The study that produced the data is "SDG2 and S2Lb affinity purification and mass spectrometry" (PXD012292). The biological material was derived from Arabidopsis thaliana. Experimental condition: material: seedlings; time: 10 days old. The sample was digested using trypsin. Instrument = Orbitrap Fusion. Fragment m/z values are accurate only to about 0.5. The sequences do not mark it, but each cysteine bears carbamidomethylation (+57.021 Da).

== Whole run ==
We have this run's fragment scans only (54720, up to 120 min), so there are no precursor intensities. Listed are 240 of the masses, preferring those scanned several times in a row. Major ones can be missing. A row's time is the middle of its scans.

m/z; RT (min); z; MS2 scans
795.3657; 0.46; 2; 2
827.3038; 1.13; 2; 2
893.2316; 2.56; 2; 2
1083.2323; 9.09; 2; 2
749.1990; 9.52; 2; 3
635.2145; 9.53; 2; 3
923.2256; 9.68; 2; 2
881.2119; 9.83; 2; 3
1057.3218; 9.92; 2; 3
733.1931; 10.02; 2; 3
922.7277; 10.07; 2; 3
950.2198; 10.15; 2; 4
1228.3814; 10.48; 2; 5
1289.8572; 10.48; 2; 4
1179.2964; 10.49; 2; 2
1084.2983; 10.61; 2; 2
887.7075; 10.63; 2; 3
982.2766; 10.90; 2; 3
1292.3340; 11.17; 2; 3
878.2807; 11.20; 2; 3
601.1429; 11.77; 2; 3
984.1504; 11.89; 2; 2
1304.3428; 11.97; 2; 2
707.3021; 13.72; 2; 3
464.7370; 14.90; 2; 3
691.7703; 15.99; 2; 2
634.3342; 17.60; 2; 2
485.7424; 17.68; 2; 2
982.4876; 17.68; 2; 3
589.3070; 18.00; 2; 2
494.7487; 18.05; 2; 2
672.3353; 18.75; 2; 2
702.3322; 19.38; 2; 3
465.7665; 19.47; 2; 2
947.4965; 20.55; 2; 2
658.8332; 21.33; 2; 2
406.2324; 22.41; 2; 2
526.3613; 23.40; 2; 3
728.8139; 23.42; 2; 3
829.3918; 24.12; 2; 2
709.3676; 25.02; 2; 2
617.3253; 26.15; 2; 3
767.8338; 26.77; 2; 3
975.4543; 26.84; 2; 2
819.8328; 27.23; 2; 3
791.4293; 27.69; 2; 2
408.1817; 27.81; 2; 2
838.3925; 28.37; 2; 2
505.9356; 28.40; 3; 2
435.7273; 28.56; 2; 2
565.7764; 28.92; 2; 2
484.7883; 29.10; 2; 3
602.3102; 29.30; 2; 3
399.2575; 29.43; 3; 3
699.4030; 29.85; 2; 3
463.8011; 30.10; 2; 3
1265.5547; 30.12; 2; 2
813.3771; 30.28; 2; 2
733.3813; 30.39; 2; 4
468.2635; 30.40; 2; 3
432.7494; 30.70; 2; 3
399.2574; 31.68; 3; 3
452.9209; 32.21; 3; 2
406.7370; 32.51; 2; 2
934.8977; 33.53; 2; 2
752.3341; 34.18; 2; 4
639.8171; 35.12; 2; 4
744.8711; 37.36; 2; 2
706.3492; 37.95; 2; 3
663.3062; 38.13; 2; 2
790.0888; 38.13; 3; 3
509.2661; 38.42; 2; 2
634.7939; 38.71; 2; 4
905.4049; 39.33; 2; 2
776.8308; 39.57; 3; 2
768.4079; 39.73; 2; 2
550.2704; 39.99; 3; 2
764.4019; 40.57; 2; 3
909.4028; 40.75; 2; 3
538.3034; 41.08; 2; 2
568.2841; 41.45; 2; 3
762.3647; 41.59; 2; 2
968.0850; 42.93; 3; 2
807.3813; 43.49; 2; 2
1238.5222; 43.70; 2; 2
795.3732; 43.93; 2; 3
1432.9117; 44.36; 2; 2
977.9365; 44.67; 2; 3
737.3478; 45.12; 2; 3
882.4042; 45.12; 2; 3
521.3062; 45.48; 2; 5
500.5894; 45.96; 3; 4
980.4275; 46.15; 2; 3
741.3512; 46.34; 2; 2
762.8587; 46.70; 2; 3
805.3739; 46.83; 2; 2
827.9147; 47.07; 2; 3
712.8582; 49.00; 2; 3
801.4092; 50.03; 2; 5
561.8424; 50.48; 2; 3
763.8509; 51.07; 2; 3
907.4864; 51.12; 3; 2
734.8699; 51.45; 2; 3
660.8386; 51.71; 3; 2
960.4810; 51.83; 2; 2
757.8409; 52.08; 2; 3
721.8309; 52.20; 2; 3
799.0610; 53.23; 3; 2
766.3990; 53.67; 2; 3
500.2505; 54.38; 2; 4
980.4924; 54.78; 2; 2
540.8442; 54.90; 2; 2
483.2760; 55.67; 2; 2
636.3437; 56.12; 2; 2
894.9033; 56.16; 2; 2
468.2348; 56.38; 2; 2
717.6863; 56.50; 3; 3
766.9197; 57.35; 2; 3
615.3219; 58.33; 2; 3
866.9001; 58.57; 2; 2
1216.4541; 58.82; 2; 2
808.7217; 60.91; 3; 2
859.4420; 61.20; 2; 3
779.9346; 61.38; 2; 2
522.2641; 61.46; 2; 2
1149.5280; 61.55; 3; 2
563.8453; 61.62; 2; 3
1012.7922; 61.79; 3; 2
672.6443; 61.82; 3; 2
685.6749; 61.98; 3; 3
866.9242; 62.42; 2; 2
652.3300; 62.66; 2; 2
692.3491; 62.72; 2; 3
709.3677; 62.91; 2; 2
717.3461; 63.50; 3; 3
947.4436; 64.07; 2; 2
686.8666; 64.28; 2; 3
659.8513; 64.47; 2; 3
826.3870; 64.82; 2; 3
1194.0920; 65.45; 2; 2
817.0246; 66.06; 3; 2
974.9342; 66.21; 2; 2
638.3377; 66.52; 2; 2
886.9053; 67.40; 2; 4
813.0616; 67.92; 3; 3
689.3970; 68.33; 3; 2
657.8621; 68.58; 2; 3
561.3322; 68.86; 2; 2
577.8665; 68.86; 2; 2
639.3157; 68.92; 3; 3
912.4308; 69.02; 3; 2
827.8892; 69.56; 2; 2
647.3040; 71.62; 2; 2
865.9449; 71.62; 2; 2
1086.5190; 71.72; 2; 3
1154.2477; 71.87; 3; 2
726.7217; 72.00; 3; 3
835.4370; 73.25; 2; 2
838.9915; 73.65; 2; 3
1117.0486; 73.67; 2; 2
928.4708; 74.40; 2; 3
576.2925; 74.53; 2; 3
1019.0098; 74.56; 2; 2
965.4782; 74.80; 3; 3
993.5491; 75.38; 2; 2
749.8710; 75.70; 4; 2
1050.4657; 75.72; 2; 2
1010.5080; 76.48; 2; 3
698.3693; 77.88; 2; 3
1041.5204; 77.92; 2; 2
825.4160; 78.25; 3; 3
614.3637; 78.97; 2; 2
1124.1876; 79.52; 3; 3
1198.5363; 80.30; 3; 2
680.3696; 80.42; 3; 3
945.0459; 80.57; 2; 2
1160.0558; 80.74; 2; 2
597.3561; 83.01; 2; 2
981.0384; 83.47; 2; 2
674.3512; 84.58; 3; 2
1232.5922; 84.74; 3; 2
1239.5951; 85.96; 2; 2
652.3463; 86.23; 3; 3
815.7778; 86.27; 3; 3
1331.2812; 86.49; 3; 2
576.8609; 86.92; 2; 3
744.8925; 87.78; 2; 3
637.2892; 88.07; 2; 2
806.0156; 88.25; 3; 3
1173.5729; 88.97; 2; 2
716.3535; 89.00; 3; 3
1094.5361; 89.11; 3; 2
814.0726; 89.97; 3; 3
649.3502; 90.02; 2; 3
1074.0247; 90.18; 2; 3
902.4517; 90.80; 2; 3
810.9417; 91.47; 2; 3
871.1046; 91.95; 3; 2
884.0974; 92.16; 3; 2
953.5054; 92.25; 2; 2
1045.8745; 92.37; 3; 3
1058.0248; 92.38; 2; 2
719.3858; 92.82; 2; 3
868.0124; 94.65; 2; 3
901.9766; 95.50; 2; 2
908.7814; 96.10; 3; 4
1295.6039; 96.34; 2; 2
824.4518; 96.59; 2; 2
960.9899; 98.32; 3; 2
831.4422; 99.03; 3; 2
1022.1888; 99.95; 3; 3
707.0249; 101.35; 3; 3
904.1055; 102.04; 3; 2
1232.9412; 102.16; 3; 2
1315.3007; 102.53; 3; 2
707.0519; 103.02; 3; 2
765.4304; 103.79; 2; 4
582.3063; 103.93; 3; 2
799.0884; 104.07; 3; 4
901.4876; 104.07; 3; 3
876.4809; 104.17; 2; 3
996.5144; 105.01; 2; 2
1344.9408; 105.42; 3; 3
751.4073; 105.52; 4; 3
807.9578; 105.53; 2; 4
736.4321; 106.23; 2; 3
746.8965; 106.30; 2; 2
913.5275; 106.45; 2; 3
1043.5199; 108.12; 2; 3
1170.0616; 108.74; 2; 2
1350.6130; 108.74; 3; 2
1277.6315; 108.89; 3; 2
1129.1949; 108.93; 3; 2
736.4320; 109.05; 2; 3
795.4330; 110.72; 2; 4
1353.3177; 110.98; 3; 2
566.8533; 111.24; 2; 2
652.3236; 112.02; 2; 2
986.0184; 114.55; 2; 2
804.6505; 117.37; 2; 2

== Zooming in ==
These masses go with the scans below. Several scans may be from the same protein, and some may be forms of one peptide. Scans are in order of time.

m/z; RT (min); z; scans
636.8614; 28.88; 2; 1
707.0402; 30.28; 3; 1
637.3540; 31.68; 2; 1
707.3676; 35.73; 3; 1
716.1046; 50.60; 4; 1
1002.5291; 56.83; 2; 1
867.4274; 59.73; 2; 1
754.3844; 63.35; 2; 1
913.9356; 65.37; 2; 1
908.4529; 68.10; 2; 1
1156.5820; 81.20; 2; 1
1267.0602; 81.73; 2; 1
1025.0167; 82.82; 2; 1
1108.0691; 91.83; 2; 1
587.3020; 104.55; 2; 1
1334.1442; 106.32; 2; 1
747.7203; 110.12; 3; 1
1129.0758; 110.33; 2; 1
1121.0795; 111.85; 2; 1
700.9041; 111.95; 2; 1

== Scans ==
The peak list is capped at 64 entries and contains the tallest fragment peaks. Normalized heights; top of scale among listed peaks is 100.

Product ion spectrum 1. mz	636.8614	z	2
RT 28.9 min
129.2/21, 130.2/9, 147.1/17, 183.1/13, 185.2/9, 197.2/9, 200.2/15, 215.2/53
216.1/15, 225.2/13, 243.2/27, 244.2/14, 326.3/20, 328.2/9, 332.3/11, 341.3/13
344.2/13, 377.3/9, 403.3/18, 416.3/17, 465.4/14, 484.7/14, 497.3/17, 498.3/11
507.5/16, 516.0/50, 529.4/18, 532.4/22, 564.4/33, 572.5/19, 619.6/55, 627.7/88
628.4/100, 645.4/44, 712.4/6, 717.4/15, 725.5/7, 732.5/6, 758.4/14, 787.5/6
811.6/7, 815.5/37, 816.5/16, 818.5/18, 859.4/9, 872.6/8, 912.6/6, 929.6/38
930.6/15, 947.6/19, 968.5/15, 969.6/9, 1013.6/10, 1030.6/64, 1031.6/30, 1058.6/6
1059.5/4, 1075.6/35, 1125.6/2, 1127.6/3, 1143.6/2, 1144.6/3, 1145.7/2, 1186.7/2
Annotation:
147.1 → y1
215.2 → a2
225.2 → b2-H2O
243.2 → b2
326.3 → b3-H2O
332.3 → y3
344.2 → b3
403.3 → y4
465.4 → y9^2+
497.3 → b5-H2O
516.0 → y10^2+
532.4 → y5
572.5 → y11^2+
627.7 → parent-H2O^2+
645.4 → y6
758.4 → y7
815.5 → y8
816.5 → y8 isotope
912.6 → y9-NH3
929.6 → y9
930.6 → y9 isotope
1013.6 → y10-NH3
1030.6 → y10
1031.6 → y10 isotope
1125.6 → y11-H2O
1143.6 → y11
Suggested sequence: ELTNGILEAGKK
Reliability: almost certain, 99%
Protein: Glutamate-1-semialdehyde 2,1-aminomutase 2, chloroplastic (GSA2, Q42522) (or a close relative)

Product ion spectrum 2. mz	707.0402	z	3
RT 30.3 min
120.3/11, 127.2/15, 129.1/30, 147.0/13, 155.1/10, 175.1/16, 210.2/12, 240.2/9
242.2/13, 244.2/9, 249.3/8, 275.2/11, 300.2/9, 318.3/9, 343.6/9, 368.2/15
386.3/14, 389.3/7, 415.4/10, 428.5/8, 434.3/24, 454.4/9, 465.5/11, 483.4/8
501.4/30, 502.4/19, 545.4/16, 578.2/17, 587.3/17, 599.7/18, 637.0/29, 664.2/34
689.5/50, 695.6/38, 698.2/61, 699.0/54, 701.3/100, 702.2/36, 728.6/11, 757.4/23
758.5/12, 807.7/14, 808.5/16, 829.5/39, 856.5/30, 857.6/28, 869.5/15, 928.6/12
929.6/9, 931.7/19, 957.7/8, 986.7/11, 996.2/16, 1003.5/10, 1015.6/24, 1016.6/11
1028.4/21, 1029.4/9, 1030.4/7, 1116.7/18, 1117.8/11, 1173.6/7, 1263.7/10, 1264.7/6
Annotation:
129.1 → y1-H2O
147.0 → y1
240.2 → b2-H2O
275.2 → y2
343.6 → b7^2+
386.3 → y3-H2O
415.4 → y7^2+
483.4 → y4-H2O
501.4 → y4
587.3 → b12-H2O^2+
637.0 → b13-H2O^2+
701.3 → parent-H2O^3+
757.4 → b8
758.5 → b8 isotope
829.5 → y7
856.5 → b9
928.6 → y8
929.6 → y8 isotope
931.7 → y18^2+
996.2 → y19^2+
1003.5 → b10
1015.6 → y9
1016.6 → y9 isotope
1116.7 → y10
1117.8 → y10 isotope
1173.6 → b12-H2O
1263.7 → y11
1264.7 → y11 isotope
Suggested sequence: KEEAGNGAVFTSVTQVPEKK
Reliability: almost certain, 99%
Protein: Protein disulfide isomerase pTAC5, chloroplastic (PTAC5, A1A6M1)

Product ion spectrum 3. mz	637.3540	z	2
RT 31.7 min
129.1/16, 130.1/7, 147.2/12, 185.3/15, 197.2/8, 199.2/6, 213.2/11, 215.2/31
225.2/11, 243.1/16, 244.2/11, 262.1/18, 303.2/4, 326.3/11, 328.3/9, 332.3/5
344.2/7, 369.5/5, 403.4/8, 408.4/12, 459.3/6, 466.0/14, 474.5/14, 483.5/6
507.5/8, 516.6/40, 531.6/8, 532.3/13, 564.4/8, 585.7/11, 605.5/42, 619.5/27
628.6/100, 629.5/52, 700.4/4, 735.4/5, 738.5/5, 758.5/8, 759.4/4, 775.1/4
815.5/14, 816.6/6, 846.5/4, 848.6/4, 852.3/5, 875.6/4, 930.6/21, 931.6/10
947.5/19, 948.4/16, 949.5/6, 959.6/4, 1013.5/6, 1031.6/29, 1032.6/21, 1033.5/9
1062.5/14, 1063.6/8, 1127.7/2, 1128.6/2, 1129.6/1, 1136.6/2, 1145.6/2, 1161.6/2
Against scan 1, the neutral mass is about 0.99 Da heavier. Recurring here: that scan's b2, b3, y1, y3, y4, y5, y7 and y8.
Annotation:
129.1 → y1-H2O
147.2 → y1
215.2 → a2
225.2 → b2-H2O
243.1 → b2
326.3 → b3-H2O
332.3 → y3
344.2 → b3
403.4 → y4
408.4 → y8^2+
459.3 → b4
466.0 → y9^2+
516.6 → y10^2+
532.3 → y5
628.6 → parent-H2O^2+
758.5 → y7
759.4 → y7 isotope
815.5 → y8
816.6 → y8 isotope
930.6 → y9
931.6 → y9 isotope
1013.5 → y10-H2O
1031.6 → y10
1032.6 → y10 isotope
Suggested sequence: ELTN(deam)GILEAGKK
Reliability: almost certain, 98%
Protein: Glutamate-1-semialdehyde 2,1-aminomutase 2, chloroplastic (GSA2, Q42522) (or a close relative)

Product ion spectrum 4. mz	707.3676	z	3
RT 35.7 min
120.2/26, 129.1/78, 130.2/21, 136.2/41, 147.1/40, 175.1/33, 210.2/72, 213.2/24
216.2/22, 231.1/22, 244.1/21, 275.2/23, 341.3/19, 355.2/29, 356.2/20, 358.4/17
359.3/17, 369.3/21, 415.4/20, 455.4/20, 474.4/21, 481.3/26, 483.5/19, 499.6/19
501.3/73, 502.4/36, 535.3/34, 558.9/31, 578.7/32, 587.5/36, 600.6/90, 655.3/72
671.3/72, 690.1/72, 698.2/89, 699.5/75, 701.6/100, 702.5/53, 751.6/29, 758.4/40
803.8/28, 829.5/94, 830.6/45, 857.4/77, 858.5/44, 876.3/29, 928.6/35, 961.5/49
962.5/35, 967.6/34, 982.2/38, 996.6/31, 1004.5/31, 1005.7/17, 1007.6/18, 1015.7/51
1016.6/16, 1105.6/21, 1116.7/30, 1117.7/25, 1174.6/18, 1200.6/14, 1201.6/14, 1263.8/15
Against scan 2, the neutral mass is about 0.98 Da heavier. Shared peaks include that scan's y4, y7, y7^2+, y8, y9, y10, y11 and y19^2+.
Annotation:
120.2 → imm(F)
129.1 → y1-H2O
147.1 → y1
275.2 → y2
369.3 → b3-H2O
415.4 → y7^2+
501.3 → y4
558.9 → y10^2+
578.7 → y17^3+
701.6 → parent-H2O^3+
758.4 → b8
803.8 → y15^2+
829.5 → y7
830.6 → y7 isotope
857.4 → b9
858.5 → b9 isotope
928.6 → y8
996.6 → y19^2+
1004.5 → b10
1005.7 → b10 isotope
1015.7 → y9
1016.6 → y9 isotope
1105.6 → b11
1116.7 → y10
1117.7 → y10 isotope
1174.6 → b12-H2O
1263.8 → y11
Suggested sequence: KEEAGN(deam)GAVFTSVTQVPEKK
Reliability: highly likely, 90%
Protein: Protein disulfide isomerase pTAC5, chloroplastic (PTAC5, A1A6M1)

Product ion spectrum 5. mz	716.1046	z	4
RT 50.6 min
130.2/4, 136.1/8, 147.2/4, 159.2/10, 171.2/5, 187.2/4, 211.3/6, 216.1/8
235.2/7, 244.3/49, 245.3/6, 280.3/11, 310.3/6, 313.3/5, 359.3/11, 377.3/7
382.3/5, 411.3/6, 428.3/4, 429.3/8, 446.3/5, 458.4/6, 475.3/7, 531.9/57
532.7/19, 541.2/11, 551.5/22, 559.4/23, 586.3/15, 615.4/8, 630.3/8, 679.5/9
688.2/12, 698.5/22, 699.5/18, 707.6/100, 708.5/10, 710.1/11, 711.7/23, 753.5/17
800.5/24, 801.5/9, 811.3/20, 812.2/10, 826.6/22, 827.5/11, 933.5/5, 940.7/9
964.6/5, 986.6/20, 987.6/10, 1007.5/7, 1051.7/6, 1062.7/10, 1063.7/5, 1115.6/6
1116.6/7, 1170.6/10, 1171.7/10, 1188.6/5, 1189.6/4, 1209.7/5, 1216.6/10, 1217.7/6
Annotation:
159.2 → imm(W)
171.2 → b2
280.3 → y5^2+
541.2 → y5-H2O or b10^2+
551.5 → y15^3+ or a6
559.4 → y5
630.3 → y6
711.7 → parent-H2O^4+
800.5 → b22^3+
826.6 → y15^2+
933.5 → b9
964.6 → y17^2+
1171.7 → y11-H2O
1209.7 → b11
Suggested sequence: IGIAHSPAWFEPHDLKDSNDAPTVSR via the M+1 peak
Reliability: less likely, 35%
Could also be: IGIAHSPAWFEPHDLKDSN(deam)DAPTVSR, less likely, 5%
Protein: Beta-glucosidase 21 (BGLU21, Q9C525), if the peptide is right

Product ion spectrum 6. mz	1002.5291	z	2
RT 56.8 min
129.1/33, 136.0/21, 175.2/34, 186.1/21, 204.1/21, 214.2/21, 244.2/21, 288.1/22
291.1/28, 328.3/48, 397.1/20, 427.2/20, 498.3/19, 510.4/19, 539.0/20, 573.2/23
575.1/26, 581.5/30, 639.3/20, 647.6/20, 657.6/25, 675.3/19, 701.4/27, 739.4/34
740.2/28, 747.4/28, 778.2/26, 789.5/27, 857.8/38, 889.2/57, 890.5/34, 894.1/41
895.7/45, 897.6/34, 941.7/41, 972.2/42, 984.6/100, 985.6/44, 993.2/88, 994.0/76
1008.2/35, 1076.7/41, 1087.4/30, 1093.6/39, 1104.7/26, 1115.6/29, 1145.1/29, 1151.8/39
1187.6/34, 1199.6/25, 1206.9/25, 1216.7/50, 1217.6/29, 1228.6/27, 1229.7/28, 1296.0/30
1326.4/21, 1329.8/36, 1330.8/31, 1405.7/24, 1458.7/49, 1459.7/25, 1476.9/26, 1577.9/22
Annotation:
175.2 → y1
186.1 → a2
214.2 → b2
288.1 → y2
328.3 → b3
427.2 → b4
510.4 → b5-H2O
675.3 → b6
739.4 → y6
789.5 → y14^2+
1115.6 → y10
1199.6 → y11-NH3
1216.7 → y11
1217.6 → y11 isotope
1329.8 → y12
1330.8 → y12 isotope
1476.9 → y13
1577.9 → y14
Suggested sequence: NVNVTFLTTSSTHNSILR
Reliability: almost certain, 99%
Protein: UDP-glycosyltransferase 74D1 (UGT74D1, Q9SKC5)

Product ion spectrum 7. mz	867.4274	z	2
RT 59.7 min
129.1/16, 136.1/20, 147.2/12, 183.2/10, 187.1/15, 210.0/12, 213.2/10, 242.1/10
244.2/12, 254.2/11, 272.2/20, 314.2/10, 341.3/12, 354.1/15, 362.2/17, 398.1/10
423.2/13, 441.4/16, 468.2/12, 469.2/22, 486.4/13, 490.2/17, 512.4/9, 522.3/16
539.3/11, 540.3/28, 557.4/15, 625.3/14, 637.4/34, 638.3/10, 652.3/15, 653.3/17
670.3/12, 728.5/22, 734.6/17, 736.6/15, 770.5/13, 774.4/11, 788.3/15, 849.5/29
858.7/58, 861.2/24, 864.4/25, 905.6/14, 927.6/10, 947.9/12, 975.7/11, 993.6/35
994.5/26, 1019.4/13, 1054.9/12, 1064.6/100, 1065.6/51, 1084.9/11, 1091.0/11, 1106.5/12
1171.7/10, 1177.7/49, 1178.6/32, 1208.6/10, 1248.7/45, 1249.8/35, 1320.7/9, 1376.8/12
Annotation:
129.1 → y1-H2O
147.2 → y1
187.1 → b2
244.2 → b3
362.2 → y3
398.1 → b5-NH3
468.2 → b6-H2O
469.2 → b6-NH3
486.4 → b6
490.2 → y4
539.3 → b7-H2O
540.3 → b7-NH3
557.4 → b7
637.4 → y5
638.3 → y5 isotope
652.3 → b8-H2O
653.3 → b8-NH3
670.3 → b8
736.6 → y6
774.4 → y15^2+
858.7 → parent-H2O^2+
864.4 → y7
993.6 → y8
994.5 → y8 isotope
1064.6 → y9
1065.6 → y9 isotope
1177.7 → y10
1178.6 → y10 isotope
1248.7 → y11
1249.8 → y11 isotope
1376.8 → y13
Suggested sequence: ADGNGAAIAEQVFQNTK
Reliability: almost certain, 99%
Protein: Guanosine deaminase (GSDA, Q94BU8)

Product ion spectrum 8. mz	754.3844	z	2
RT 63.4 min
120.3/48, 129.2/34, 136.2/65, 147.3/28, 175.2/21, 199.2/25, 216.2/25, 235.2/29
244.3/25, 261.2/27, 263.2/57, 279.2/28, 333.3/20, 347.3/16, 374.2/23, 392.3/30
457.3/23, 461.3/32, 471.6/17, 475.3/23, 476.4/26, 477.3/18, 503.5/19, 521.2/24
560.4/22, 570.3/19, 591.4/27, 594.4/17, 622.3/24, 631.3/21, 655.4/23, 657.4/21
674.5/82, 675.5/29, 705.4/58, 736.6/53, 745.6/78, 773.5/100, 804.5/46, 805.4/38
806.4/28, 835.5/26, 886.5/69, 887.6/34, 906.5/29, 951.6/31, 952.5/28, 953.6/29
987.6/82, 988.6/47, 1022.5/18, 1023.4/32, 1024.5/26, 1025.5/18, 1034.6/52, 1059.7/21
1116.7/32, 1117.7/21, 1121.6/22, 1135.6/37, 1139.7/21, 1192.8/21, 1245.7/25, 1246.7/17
Annotation:
129.2 → y1-H2O
147.3 → y1
235.2 → a2
263.2 → b2
347.3 → y3
374.2 → b3-H2O
392.3 → b3
461.3 → y4
521.2 → b4
560.4 → y5
594.4 → a5
622.3 → b5
674.5 → y6
675.5 → y6 isotope
745.6 → parent-H2O^2+
773.5 → y7
886.5 → y8
887.6 → y8 isotope
987.6 → y9
988.6 → y9 isotope
1116.7 → y10
1117.7 → y10 isotope
1245.7 → y11
1246.7 → y11 isotope
Suggested sequence: FDEETLVNVNSIK
Reliability: almost certain, 99%
Protein: FLUCTUATING-LIGHT-ACCLIMATION protein 1, chloroplastic (FLAP1, Q8RWI0)

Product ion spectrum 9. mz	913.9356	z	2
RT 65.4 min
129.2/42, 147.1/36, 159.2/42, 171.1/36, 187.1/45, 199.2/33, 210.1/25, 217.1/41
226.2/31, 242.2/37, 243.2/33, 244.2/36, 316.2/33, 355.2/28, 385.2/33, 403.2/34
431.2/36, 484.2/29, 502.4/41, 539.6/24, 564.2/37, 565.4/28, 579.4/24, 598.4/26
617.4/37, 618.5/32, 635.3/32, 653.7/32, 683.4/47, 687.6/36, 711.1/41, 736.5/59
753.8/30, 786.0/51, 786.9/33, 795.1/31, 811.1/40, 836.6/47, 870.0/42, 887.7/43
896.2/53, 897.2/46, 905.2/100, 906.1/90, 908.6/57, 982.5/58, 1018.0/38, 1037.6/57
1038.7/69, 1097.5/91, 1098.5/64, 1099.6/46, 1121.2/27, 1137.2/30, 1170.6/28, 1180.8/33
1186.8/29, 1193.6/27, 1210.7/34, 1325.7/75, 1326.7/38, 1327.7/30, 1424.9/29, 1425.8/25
Annotation:
147.1 → y1
159.2 → a2
187.1 → b2
403.2 → b4
484.2 → b5-H2O
502.4 → b5
564.2 → y5
617.4 → b6
635.3 → y6
736.5 → y7
905.2 → parent-H2O^2+
982.5 → y9
1097.5 → y10
1098.5 → y10 isotope
1193.6 → y11-NH3
1210.7 → y11
1325.7 → y12
1326.7 → y12 isotope
1424.9 → y13
1425.8 → y13 isotope
Suggested sequence: SVSEVDIDFVTASDSQK
Reliability: almost certain, 99%
Protein: N6-mAMP deaminase (MAPDA, Q8LPL7)

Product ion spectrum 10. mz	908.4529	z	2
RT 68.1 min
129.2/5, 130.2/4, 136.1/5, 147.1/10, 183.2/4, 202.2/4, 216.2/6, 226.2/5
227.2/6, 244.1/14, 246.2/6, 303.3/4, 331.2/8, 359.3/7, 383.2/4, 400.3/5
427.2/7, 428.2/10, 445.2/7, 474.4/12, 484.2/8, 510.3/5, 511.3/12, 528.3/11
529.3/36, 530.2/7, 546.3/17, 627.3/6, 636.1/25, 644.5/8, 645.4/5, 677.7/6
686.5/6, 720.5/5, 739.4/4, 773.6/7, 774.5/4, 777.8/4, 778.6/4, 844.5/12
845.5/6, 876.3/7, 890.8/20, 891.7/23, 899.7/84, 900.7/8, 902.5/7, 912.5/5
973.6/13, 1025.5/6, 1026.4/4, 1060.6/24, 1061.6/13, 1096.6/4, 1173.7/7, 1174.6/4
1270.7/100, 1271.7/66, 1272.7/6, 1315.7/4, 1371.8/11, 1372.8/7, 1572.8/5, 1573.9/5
Annotation:
129.2 → y1-H2O
147.1 → y1
216.2 → a2
226.2 → b2-H2O
227.2 → b2-NH3
244.1 → b2
246.2 → y2
303.3 → a3
331.2 → b3
359.3 → y3
427.2 → b4-H2O
428.2 → b4-NH3
445.2 → b4
474.4 → y4
528.3 → b5-H2O
529.3 → b5-NH3
530.2 → b5-NH3 isotope
546.3 → b5
636.1 → y12^2+
644.5 → y6
645.4 → y6 isotope
686.5 → y13^2+
739.4 → b7-NH3
773.6 → y7
844.5 → y8
845.5 → y8 isotope
899.7 → parent-H2O^2+
973.6 → y9
1025.5 → b10-H2O
1060.6 → y10
1061.6 → y10 isotope
1173.7 → y11
1174.6 → y11 isotope
1270.7 → y12
1271.7 → y12 isotope
1371.8 → y13
1372.8 → y13 isotope
1572.8 → y15
1573.9 → y15 isotope
Suggested sequence: QDSNTPLSEAEAVDLVK
Reliability: almost certain, 99%
Protein: Proteasome subunit beta type-1 (PBF1, P42742)

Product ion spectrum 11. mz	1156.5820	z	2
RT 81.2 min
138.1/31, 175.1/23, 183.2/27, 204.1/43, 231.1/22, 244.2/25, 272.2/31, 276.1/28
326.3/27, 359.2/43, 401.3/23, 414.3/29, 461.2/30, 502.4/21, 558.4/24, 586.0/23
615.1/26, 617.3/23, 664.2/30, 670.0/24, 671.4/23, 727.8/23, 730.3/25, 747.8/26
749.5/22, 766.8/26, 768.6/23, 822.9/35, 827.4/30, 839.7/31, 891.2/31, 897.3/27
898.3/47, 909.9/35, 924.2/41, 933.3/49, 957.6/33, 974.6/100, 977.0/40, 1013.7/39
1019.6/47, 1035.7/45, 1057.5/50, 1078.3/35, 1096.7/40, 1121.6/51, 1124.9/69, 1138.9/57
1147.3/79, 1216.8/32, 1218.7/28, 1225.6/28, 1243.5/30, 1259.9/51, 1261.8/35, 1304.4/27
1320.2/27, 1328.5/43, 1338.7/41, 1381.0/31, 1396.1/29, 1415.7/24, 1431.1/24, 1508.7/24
Annotation:
359.2 → b4-H2O
502.4 → y4
558.4 → b6-H2O
617.3 → y5
730.3 → y6
749.5 → a9
768.6 → y13^2+
933.3 → y17^2+
974.6 → y8
1121.6 → y9
1147.3 → parent-H2O^2+
1338.7 → b14
Suggested sequence: VGYGAQGSGSTLIM(ox)PFLDNQLK
Reliability: highly likely, 90%
Protein: Proteasome subunit beta type-1 (PBF1, P42742)

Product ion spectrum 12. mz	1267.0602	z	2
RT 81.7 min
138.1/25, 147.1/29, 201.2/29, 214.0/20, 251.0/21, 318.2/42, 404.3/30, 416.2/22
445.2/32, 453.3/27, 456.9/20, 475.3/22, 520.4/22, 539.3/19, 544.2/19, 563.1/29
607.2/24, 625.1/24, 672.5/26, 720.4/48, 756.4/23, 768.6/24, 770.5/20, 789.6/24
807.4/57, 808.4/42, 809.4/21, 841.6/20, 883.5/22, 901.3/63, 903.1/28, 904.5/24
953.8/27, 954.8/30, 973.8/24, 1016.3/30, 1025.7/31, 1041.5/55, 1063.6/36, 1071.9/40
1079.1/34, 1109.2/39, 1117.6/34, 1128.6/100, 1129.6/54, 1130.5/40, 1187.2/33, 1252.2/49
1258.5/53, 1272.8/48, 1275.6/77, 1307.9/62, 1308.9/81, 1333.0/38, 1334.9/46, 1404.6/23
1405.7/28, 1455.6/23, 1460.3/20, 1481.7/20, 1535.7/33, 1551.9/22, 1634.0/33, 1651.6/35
Annotation:
147.1 → y1
318.2 → b3
404.3 → y4
453.3 → a4
475.3 → y5
607.2 → b6-H2O
720.4 → y8
768.6 → y15^2+
807.4 → y9
883.5 → b8
1041.5 → y11
1128.6 → y12
1258.5 → b11
1275.6 → y13
1404.6 → y14
1405.7 → b12
1535.7 → y15
Suggested sequence: LGFYSGEEDMEFSSFSSGTASAVK
Reliability: almost certain, 99%
Protein: Protein disulfide isomerase pTAC5, chloroplastic (PTAC5, A1A6M1)

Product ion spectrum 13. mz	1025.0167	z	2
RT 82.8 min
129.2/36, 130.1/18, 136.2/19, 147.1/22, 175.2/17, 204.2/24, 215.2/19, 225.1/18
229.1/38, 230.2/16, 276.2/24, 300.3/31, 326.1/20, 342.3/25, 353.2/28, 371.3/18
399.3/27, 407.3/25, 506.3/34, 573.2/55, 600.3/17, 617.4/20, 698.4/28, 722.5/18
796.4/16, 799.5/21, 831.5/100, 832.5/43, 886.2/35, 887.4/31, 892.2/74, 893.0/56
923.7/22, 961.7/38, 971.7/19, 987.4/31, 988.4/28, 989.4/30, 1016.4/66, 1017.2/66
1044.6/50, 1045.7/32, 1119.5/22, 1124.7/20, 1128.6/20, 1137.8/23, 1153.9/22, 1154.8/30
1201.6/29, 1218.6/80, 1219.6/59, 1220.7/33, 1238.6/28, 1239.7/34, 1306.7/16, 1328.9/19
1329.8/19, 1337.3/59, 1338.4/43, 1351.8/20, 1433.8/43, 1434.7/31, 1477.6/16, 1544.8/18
Annotation:
129.2 → y1-H2O
147.1 → y1
276.2 → y2
407.3 → y3
506.3 → y4
698.4 → b6
831.5 → y7
832.5 → y7 isotope
987.4 → y9
1016.4 → parent-H2O^2+
1044.6 → b9-H2O
1045.7 → b9-H2O isotope
1119.5 → b10
1124.7 → y10
1201.6 → b11-NH3
1218.6 → b11
1219.6 → b11 isotope
1238.6 → y11
1351.8 → y12
Suggested sequence: FGFFQAINHGVPLDVMEK
Reliability: almost certain, 99%
Protein: Probable 2-oxoacid dependent dioxygenase (GSL-OH, Q9SKK4)

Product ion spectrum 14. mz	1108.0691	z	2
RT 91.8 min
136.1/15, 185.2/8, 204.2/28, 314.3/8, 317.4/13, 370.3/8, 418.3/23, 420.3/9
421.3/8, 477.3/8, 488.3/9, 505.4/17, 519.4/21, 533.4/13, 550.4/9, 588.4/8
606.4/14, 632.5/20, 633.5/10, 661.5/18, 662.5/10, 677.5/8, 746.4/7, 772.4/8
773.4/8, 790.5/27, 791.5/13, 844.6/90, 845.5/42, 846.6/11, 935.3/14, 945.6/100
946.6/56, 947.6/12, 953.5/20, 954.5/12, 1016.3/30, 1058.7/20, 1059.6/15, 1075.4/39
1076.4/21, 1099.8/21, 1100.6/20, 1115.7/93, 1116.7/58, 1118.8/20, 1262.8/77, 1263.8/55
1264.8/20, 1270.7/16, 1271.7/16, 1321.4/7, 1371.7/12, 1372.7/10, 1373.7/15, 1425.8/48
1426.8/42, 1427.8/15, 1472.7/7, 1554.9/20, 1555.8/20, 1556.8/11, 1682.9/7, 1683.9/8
Annotation:
136.1 → imm(Y)
185.2 → b2
204.2 → y2
317.4 → y3
418.3 → y4
505.4 → a6
519.4 → y5
533.4 → b6
632.5 → y6
633.5 → y6 isotope
661.5 → b7
662.5 → b7 isotope
772.4 → b8-H2O
790.5 → b8
791.5 → b8 isotope
844.6 → y8
845.5 → y8 isotope
945.6 → y9
946.6 → y9 isotope
953.5 → b9
954.5 → b9 isotope
1016.3 → y19^2+
1058.7 → y10
1059.6 → y10 isotope
1115.7 → y11
1116.7 → y11 isotope
1262.8 → y12
1263.8 → y12 isotope
1270.7 → b12
1271.7 → b12 isotope
1371.7 → b13
1372.7 → b13 isotope
1425.8 → y13
1426.8 → y13 isotope
1554.9 → y14
1555.8 → y14 isotope
1682.9 → y15
1683.9 → y15 isotope
Suggested sequence: LAYGGAQEYFGITPDLTTLGK
Reliability: almost certain, 99%
Protein: Glutamate-1-semialdehyde 2,1-aminomutase 2, chloroplastic (GSA2, Q42522) (or a close relative)

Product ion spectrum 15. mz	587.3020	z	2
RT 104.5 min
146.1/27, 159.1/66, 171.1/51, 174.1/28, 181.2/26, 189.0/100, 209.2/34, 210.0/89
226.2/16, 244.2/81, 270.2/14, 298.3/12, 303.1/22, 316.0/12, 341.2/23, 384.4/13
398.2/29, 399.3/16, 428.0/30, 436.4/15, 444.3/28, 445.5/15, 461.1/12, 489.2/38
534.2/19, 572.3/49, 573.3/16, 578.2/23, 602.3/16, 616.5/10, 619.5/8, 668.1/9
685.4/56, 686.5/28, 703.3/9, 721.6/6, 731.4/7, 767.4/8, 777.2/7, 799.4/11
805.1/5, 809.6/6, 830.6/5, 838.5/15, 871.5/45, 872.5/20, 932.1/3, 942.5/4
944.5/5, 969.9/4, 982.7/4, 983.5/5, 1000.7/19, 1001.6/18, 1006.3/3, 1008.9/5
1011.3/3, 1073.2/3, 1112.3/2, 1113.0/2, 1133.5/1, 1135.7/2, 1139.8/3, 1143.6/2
Annotation:
146.1 → a1
159.1 → imm(W)
174.1 → b1
226.2 → y2-H2O
244.2 → y2
303.1 → b2
436.4 → y7^2+
444.3 → y4
461.1 → a3
489.2 → b3
572.3 → y5
573.3 → y5 isotope
578.2 → parent-H2O^2+
602.3 → b4
685.4 → y6
686.5 → y6 isotope
799.4 → b6-H2O
871.5 → y7
872.5 → y7 isotope
982.7 → y8-H2O
983.5 → y8-NH3
1000.7 → y8
Suggested sequence: (ac)-MEWIQSLPK
Reliability: almost certain, 99%
Protein: N6-mAMP deaminase (MAPDA, Q8LPL7)

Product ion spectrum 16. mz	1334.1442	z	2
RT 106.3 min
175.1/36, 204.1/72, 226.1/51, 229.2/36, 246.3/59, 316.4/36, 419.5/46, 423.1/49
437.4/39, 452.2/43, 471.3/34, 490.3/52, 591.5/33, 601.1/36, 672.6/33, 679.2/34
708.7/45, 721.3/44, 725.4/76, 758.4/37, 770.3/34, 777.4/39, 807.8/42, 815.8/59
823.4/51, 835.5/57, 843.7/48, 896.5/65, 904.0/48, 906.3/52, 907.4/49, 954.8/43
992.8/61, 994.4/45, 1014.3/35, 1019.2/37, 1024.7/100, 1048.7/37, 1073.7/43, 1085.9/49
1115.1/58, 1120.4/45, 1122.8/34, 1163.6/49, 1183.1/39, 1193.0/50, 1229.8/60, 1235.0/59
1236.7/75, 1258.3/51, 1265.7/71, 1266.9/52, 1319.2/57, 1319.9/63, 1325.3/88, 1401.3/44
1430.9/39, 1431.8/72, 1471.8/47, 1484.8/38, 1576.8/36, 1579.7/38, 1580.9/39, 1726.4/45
Annotation:
175.1 → y1
229.2 → b2
246.3 → y2
471.3 → b4
490.3 → y4
823.4 → y7
1024.7 → y9
1236.7 → y11
1325.3 → parent-H2O^2+
1431.8 → b13
1579.7 → y14
1580.9 → y14 isotope
Suggested sequence: VENQEGVANFDDILVNSDAFMIAR
Reliability: highly likely, 90%
Protein: Pyruvate kinase (AXX17_At5g55530, A0A178UH02)

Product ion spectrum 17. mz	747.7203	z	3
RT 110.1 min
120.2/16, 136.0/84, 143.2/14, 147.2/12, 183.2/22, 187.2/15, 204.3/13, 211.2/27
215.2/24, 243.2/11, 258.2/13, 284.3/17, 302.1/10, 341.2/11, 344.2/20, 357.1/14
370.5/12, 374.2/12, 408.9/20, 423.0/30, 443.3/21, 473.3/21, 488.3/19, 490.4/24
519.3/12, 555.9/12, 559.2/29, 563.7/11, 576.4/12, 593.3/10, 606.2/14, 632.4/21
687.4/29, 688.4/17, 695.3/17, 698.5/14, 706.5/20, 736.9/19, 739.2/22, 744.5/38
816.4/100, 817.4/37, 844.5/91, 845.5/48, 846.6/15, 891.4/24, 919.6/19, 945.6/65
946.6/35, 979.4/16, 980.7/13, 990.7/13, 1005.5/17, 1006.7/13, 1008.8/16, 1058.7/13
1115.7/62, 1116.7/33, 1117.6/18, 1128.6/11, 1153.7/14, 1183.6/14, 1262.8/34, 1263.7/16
Against scan 14, this peptide measures about 26.02 Da heavier. Shared peaks include that scan's y2, y5, y6, y8, y9, y10, y11 and y12. Shifted by that mass: scan 14's b2 to 211.2, b6 to 559.2, b7 to 687.4, b8 to 816.4, b9 to 979.4.
Annotation:
120.2 → imm(F)
136.0 → imm(Y)
147.2 → y1
183.2 → a2
204.3 → y2
211.2 → b2
374.2 → b3
423.0 → y8^2+
473.3 → y9^2+
488.3 → b5
519.3 → y5
559.2 → b6
563.7 → b10^2+
632.4 → y6
687.4 → b7
688.4 → b7 isotope
816.4 → b8
817.4 → b8 isotope
844.5 → y8
845.5 → y8 isotope
945.6 → y9
946.6 → y9 isotope
979.4 → b9
1058.7 → y10
1115.7 → y11
1116.7 → y11 isotope
1183.6 → b11
1262.8 → y12
1263.7 → y12 isotope
Suggested sequence: (+26)-LAYGGAQEYFGITPDLTTLGK
Reliability: more likely than not, 80%
Protein: Glutamate-1-semialdehyde 2,1-aminomutase 2, chloroplastic (GSA2, Q42522) (or a close relative), if the peptide is right

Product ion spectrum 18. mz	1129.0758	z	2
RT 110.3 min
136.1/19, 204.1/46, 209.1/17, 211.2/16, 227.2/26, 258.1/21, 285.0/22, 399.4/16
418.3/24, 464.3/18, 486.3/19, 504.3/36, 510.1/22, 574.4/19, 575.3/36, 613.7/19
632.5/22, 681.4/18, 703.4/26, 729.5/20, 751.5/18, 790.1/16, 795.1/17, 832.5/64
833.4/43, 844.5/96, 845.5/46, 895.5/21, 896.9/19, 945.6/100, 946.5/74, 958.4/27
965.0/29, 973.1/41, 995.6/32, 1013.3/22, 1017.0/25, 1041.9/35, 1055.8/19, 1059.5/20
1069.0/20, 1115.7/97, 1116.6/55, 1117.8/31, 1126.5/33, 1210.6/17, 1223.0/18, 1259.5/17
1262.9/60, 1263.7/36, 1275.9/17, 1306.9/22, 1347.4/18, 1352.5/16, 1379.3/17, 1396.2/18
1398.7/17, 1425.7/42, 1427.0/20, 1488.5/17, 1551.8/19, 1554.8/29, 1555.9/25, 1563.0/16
Relative to scan 14, the neutral mass is about 42.01 Da heavier. Recurring here: scan 14's y4, y6, y8, y9, y11, y12, y13 and y14. Moved by the same mass: that scan's b2 to 227.2, b6 to 575.3, b7 to 703.4, b8 to 832.5, b9 to 995.6.
Annotation:
136.1 → imm(Y)
204.1 → y2
209.1 → b2-H2O
227.2 → b2
418.3 → y4
486.3 → b5-H2O
504.3 → b5
575.3 → b6
632.5 → y6
703.4 → b7
729.5 → y7-H2O
832.5 → b8
833.4 → b8 isotope
844.5 → y8
845.5 → y8 isotope
945.6 → y9
946.5 → y9 isotope
995.6 → b9
1115.7 → y11
1116.6 → y11 isotope
1262.9 → y12
1263.7 → y12 isotope
1425.7 → y13
1554.8 → y14
1555.9 → y14 isotope
Suggested sequence: (ac)-LAYGGAQEYFGITPDLTTLGK
Reliability: more likely than not, 80%
Protein: Glutamate-1-semialdehyde 2,1-aminomutase 2, chloroplastic (GSA2, Q42522) (or a close relative), if the peptide is right

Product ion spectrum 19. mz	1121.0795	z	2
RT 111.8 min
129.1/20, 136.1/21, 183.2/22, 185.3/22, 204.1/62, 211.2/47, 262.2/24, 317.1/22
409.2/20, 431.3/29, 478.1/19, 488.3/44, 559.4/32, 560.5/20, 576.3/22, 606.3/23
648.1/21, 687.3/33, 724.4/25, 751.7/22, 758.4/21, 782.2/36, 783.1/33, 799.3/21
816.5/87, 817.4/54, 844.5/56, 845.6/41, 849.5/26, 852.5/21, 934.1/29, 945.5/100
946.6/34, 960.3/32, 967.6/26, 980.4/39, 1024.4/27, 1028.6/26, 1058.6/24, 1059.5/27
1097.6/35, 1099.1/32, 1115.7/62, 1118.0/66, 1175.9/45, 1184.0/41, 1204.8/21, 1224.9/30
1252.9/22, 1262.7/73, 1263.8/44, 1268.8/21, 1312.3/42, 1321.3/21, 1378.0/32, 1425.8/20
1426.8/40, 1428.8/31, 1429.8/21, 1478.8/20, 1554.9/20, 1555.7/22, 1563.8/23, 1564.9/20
Compared with scan 14, the neutral mass is about 26.02 Da heavier. The peaks in common include scan 14's y3, y8, y9, y10, y11, y12, y13 and y14. Moved by the same mass: scan 14's b2 to 211.2, b6 to 559.4, b7 to 687.3, b8 to 816.5.
Annotation:
129.1 → y1-H2O
136.1 → imm(Y)
183.2 → a2
204.1 → y2
211.2 → b2
317.1 → y3
431.3 → b4
488.3 → b5
559.4 → b6
687.3 → b7
816.5 → b8
817.4 → b8 isotope
844.5 → y8
945.5 → y9
946.6 → y9 isotope
1058.6 → y10
1115.7 → y11
1262.7 → y12
1263.8 → y12 isotope
1425.8 → y13
1554.9 → y14
1555.7 → y14 isotope
Suggested sequence: (+26)-LAYGGAQEYFGITPDLTTLGK
Reliability: highly likely, 85%
Protein: Glutamate-1-semialdehyde 2,1-aminomutase 2, chloroplastic (GSA2, Q42522) (or a close relative)

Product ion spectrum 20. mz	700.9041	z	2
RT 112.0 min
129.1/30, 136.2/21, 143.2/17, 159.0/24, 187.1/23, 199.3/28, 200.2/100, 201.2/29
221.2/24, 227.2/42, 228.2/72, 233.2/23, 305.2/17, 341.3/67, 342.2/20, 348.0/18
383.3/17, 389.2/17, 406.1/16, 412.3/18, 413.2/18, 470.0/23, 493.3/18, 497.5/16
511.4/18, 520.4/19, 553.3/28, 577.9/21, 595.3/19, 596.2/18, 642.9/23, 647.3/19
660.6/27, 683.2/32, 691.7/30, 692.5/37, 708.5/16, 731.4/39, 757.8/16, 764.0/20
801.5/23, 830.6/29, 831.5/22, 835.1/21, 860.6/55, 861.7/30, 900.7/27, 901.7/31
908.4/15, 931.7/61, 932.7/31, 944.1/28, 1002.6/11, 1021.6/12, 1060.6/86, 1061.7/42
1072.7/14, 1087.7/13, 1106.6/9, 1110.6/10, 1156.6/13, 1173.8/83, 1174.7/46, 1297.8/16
Annotation:
200.2 → a2
228.2 → b2
305.2 → y3
341.3 → b3
553.3 → b5-H2O
660.6 → y6
731.4 → y7
830.6 → y8
931.7 → y9
932.7 → y9 isotope
1060.6 → y10
1061.7 → y10 isotope
1173.8 → y11
1174.7 → y11 isotope
Suggested sequence: NLLETVAELIASK
Reliability: almost certain, 99%
Protein: Dihydroneopterin aldolase 1 (FOLB1, Q9SF23)

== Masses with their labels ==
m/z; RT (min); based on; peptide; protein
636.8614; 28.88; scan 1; ELTNGILEAGKK; GSA2 (or a close relative)
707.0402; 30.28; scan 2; KEEAGNGAVFTSVTQVPEKK; PTAC5
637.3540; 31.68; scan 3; ELTN(deam)GILEAGKK; GSA2 (or a close relative)
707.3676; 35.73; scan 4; KEEAGN(deam)GAVFTSVTQVPEKK; PTAC5
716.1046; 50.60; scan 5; IGIAHSPAWFEPHDLKDSNDAPTVSR via the M+1 peak (only a guess); BGLU21, if the peptide is right
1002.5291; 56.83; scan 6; NVNVTFLTTSSTHNSILR; UGT74D1
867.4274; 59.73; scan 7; ADGNGAAIAEQVFQNTK; GSDA
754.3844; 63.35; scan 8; FDEETLVNVNSIK; FLAP1
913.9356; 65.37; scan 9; SVSEVDIDFVTASDSQK; MAPDA
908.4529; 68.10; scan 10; QDSNTPLSEAEAVDLVK; PBF1
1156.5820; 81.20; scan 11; VGYGAQGSGSTLIM(ox)PFLDNQLK; PBF1
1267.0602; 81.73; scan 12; LGFYSGEEDMEFSSFSSGTASAVK; PTAC5
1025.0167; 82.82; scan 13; FGFFQAINHGVPLDVMEK; GSL-OH
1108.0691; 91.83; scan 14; LAYGGAQEYFGITPDLTTLGK; GSA2 (or a close relative)
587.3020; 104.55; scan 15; (ac)-MEWIQSLPK; MAPDA
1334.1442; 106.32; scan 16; VENQEGVANFDDILVNSDAFMIAR; Pyruvate kinase (A0A178UH02)
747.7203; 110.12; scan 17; (+26)-LAYGGAQEYFGITPDLTTLGK (uncertain); GSA2 (or a close relative), if the peptide is right
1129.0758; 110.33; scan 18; (ac)-LAYGGAQEYFGITPDLTTLGK (uncertain); GSA2 (or a close relative), if the peptide is right
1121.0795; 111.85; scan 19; (+26)-LAYGGAQEYFGITPDLTTLGK; GSA2 (or a close relative)
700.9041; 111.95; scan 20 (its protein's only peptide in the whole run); NLLETVAELIASK; FOLB1 (rests on one peptide)

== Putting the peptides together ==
- Scans 1, 3, 14 and 19: 2 peptides of Glutamate-1-semialdehyde 2,1-aminomutase 2, chloroplastic (GSA2, Q42522). These scans cover residues 292-312 and 377-388 of its 472 residues. Each could also come from a close relative. Scans 17 and 18 may belong here too.
- Scans 2, 4 and 12: 2 peptides of Protein disulfide isomerase pTAC5, chloroplastic (PTAC5, A1A6M1). These scans cover residues 197-220 and 260-279 of its 387 residues.
- Scans 9 and 15: 2 peptides of N6-mAMP deaminase (MAPDA, Q8LPL7). These scans cover residues 1-9 and 122-138 of its 355 residues.
- Scans 10 and 11: 2 peptides of Proteasome subunit beta type-1 (PBF1, P42742). These scans cover residues 139-160 and 170-186 of its 223 residues.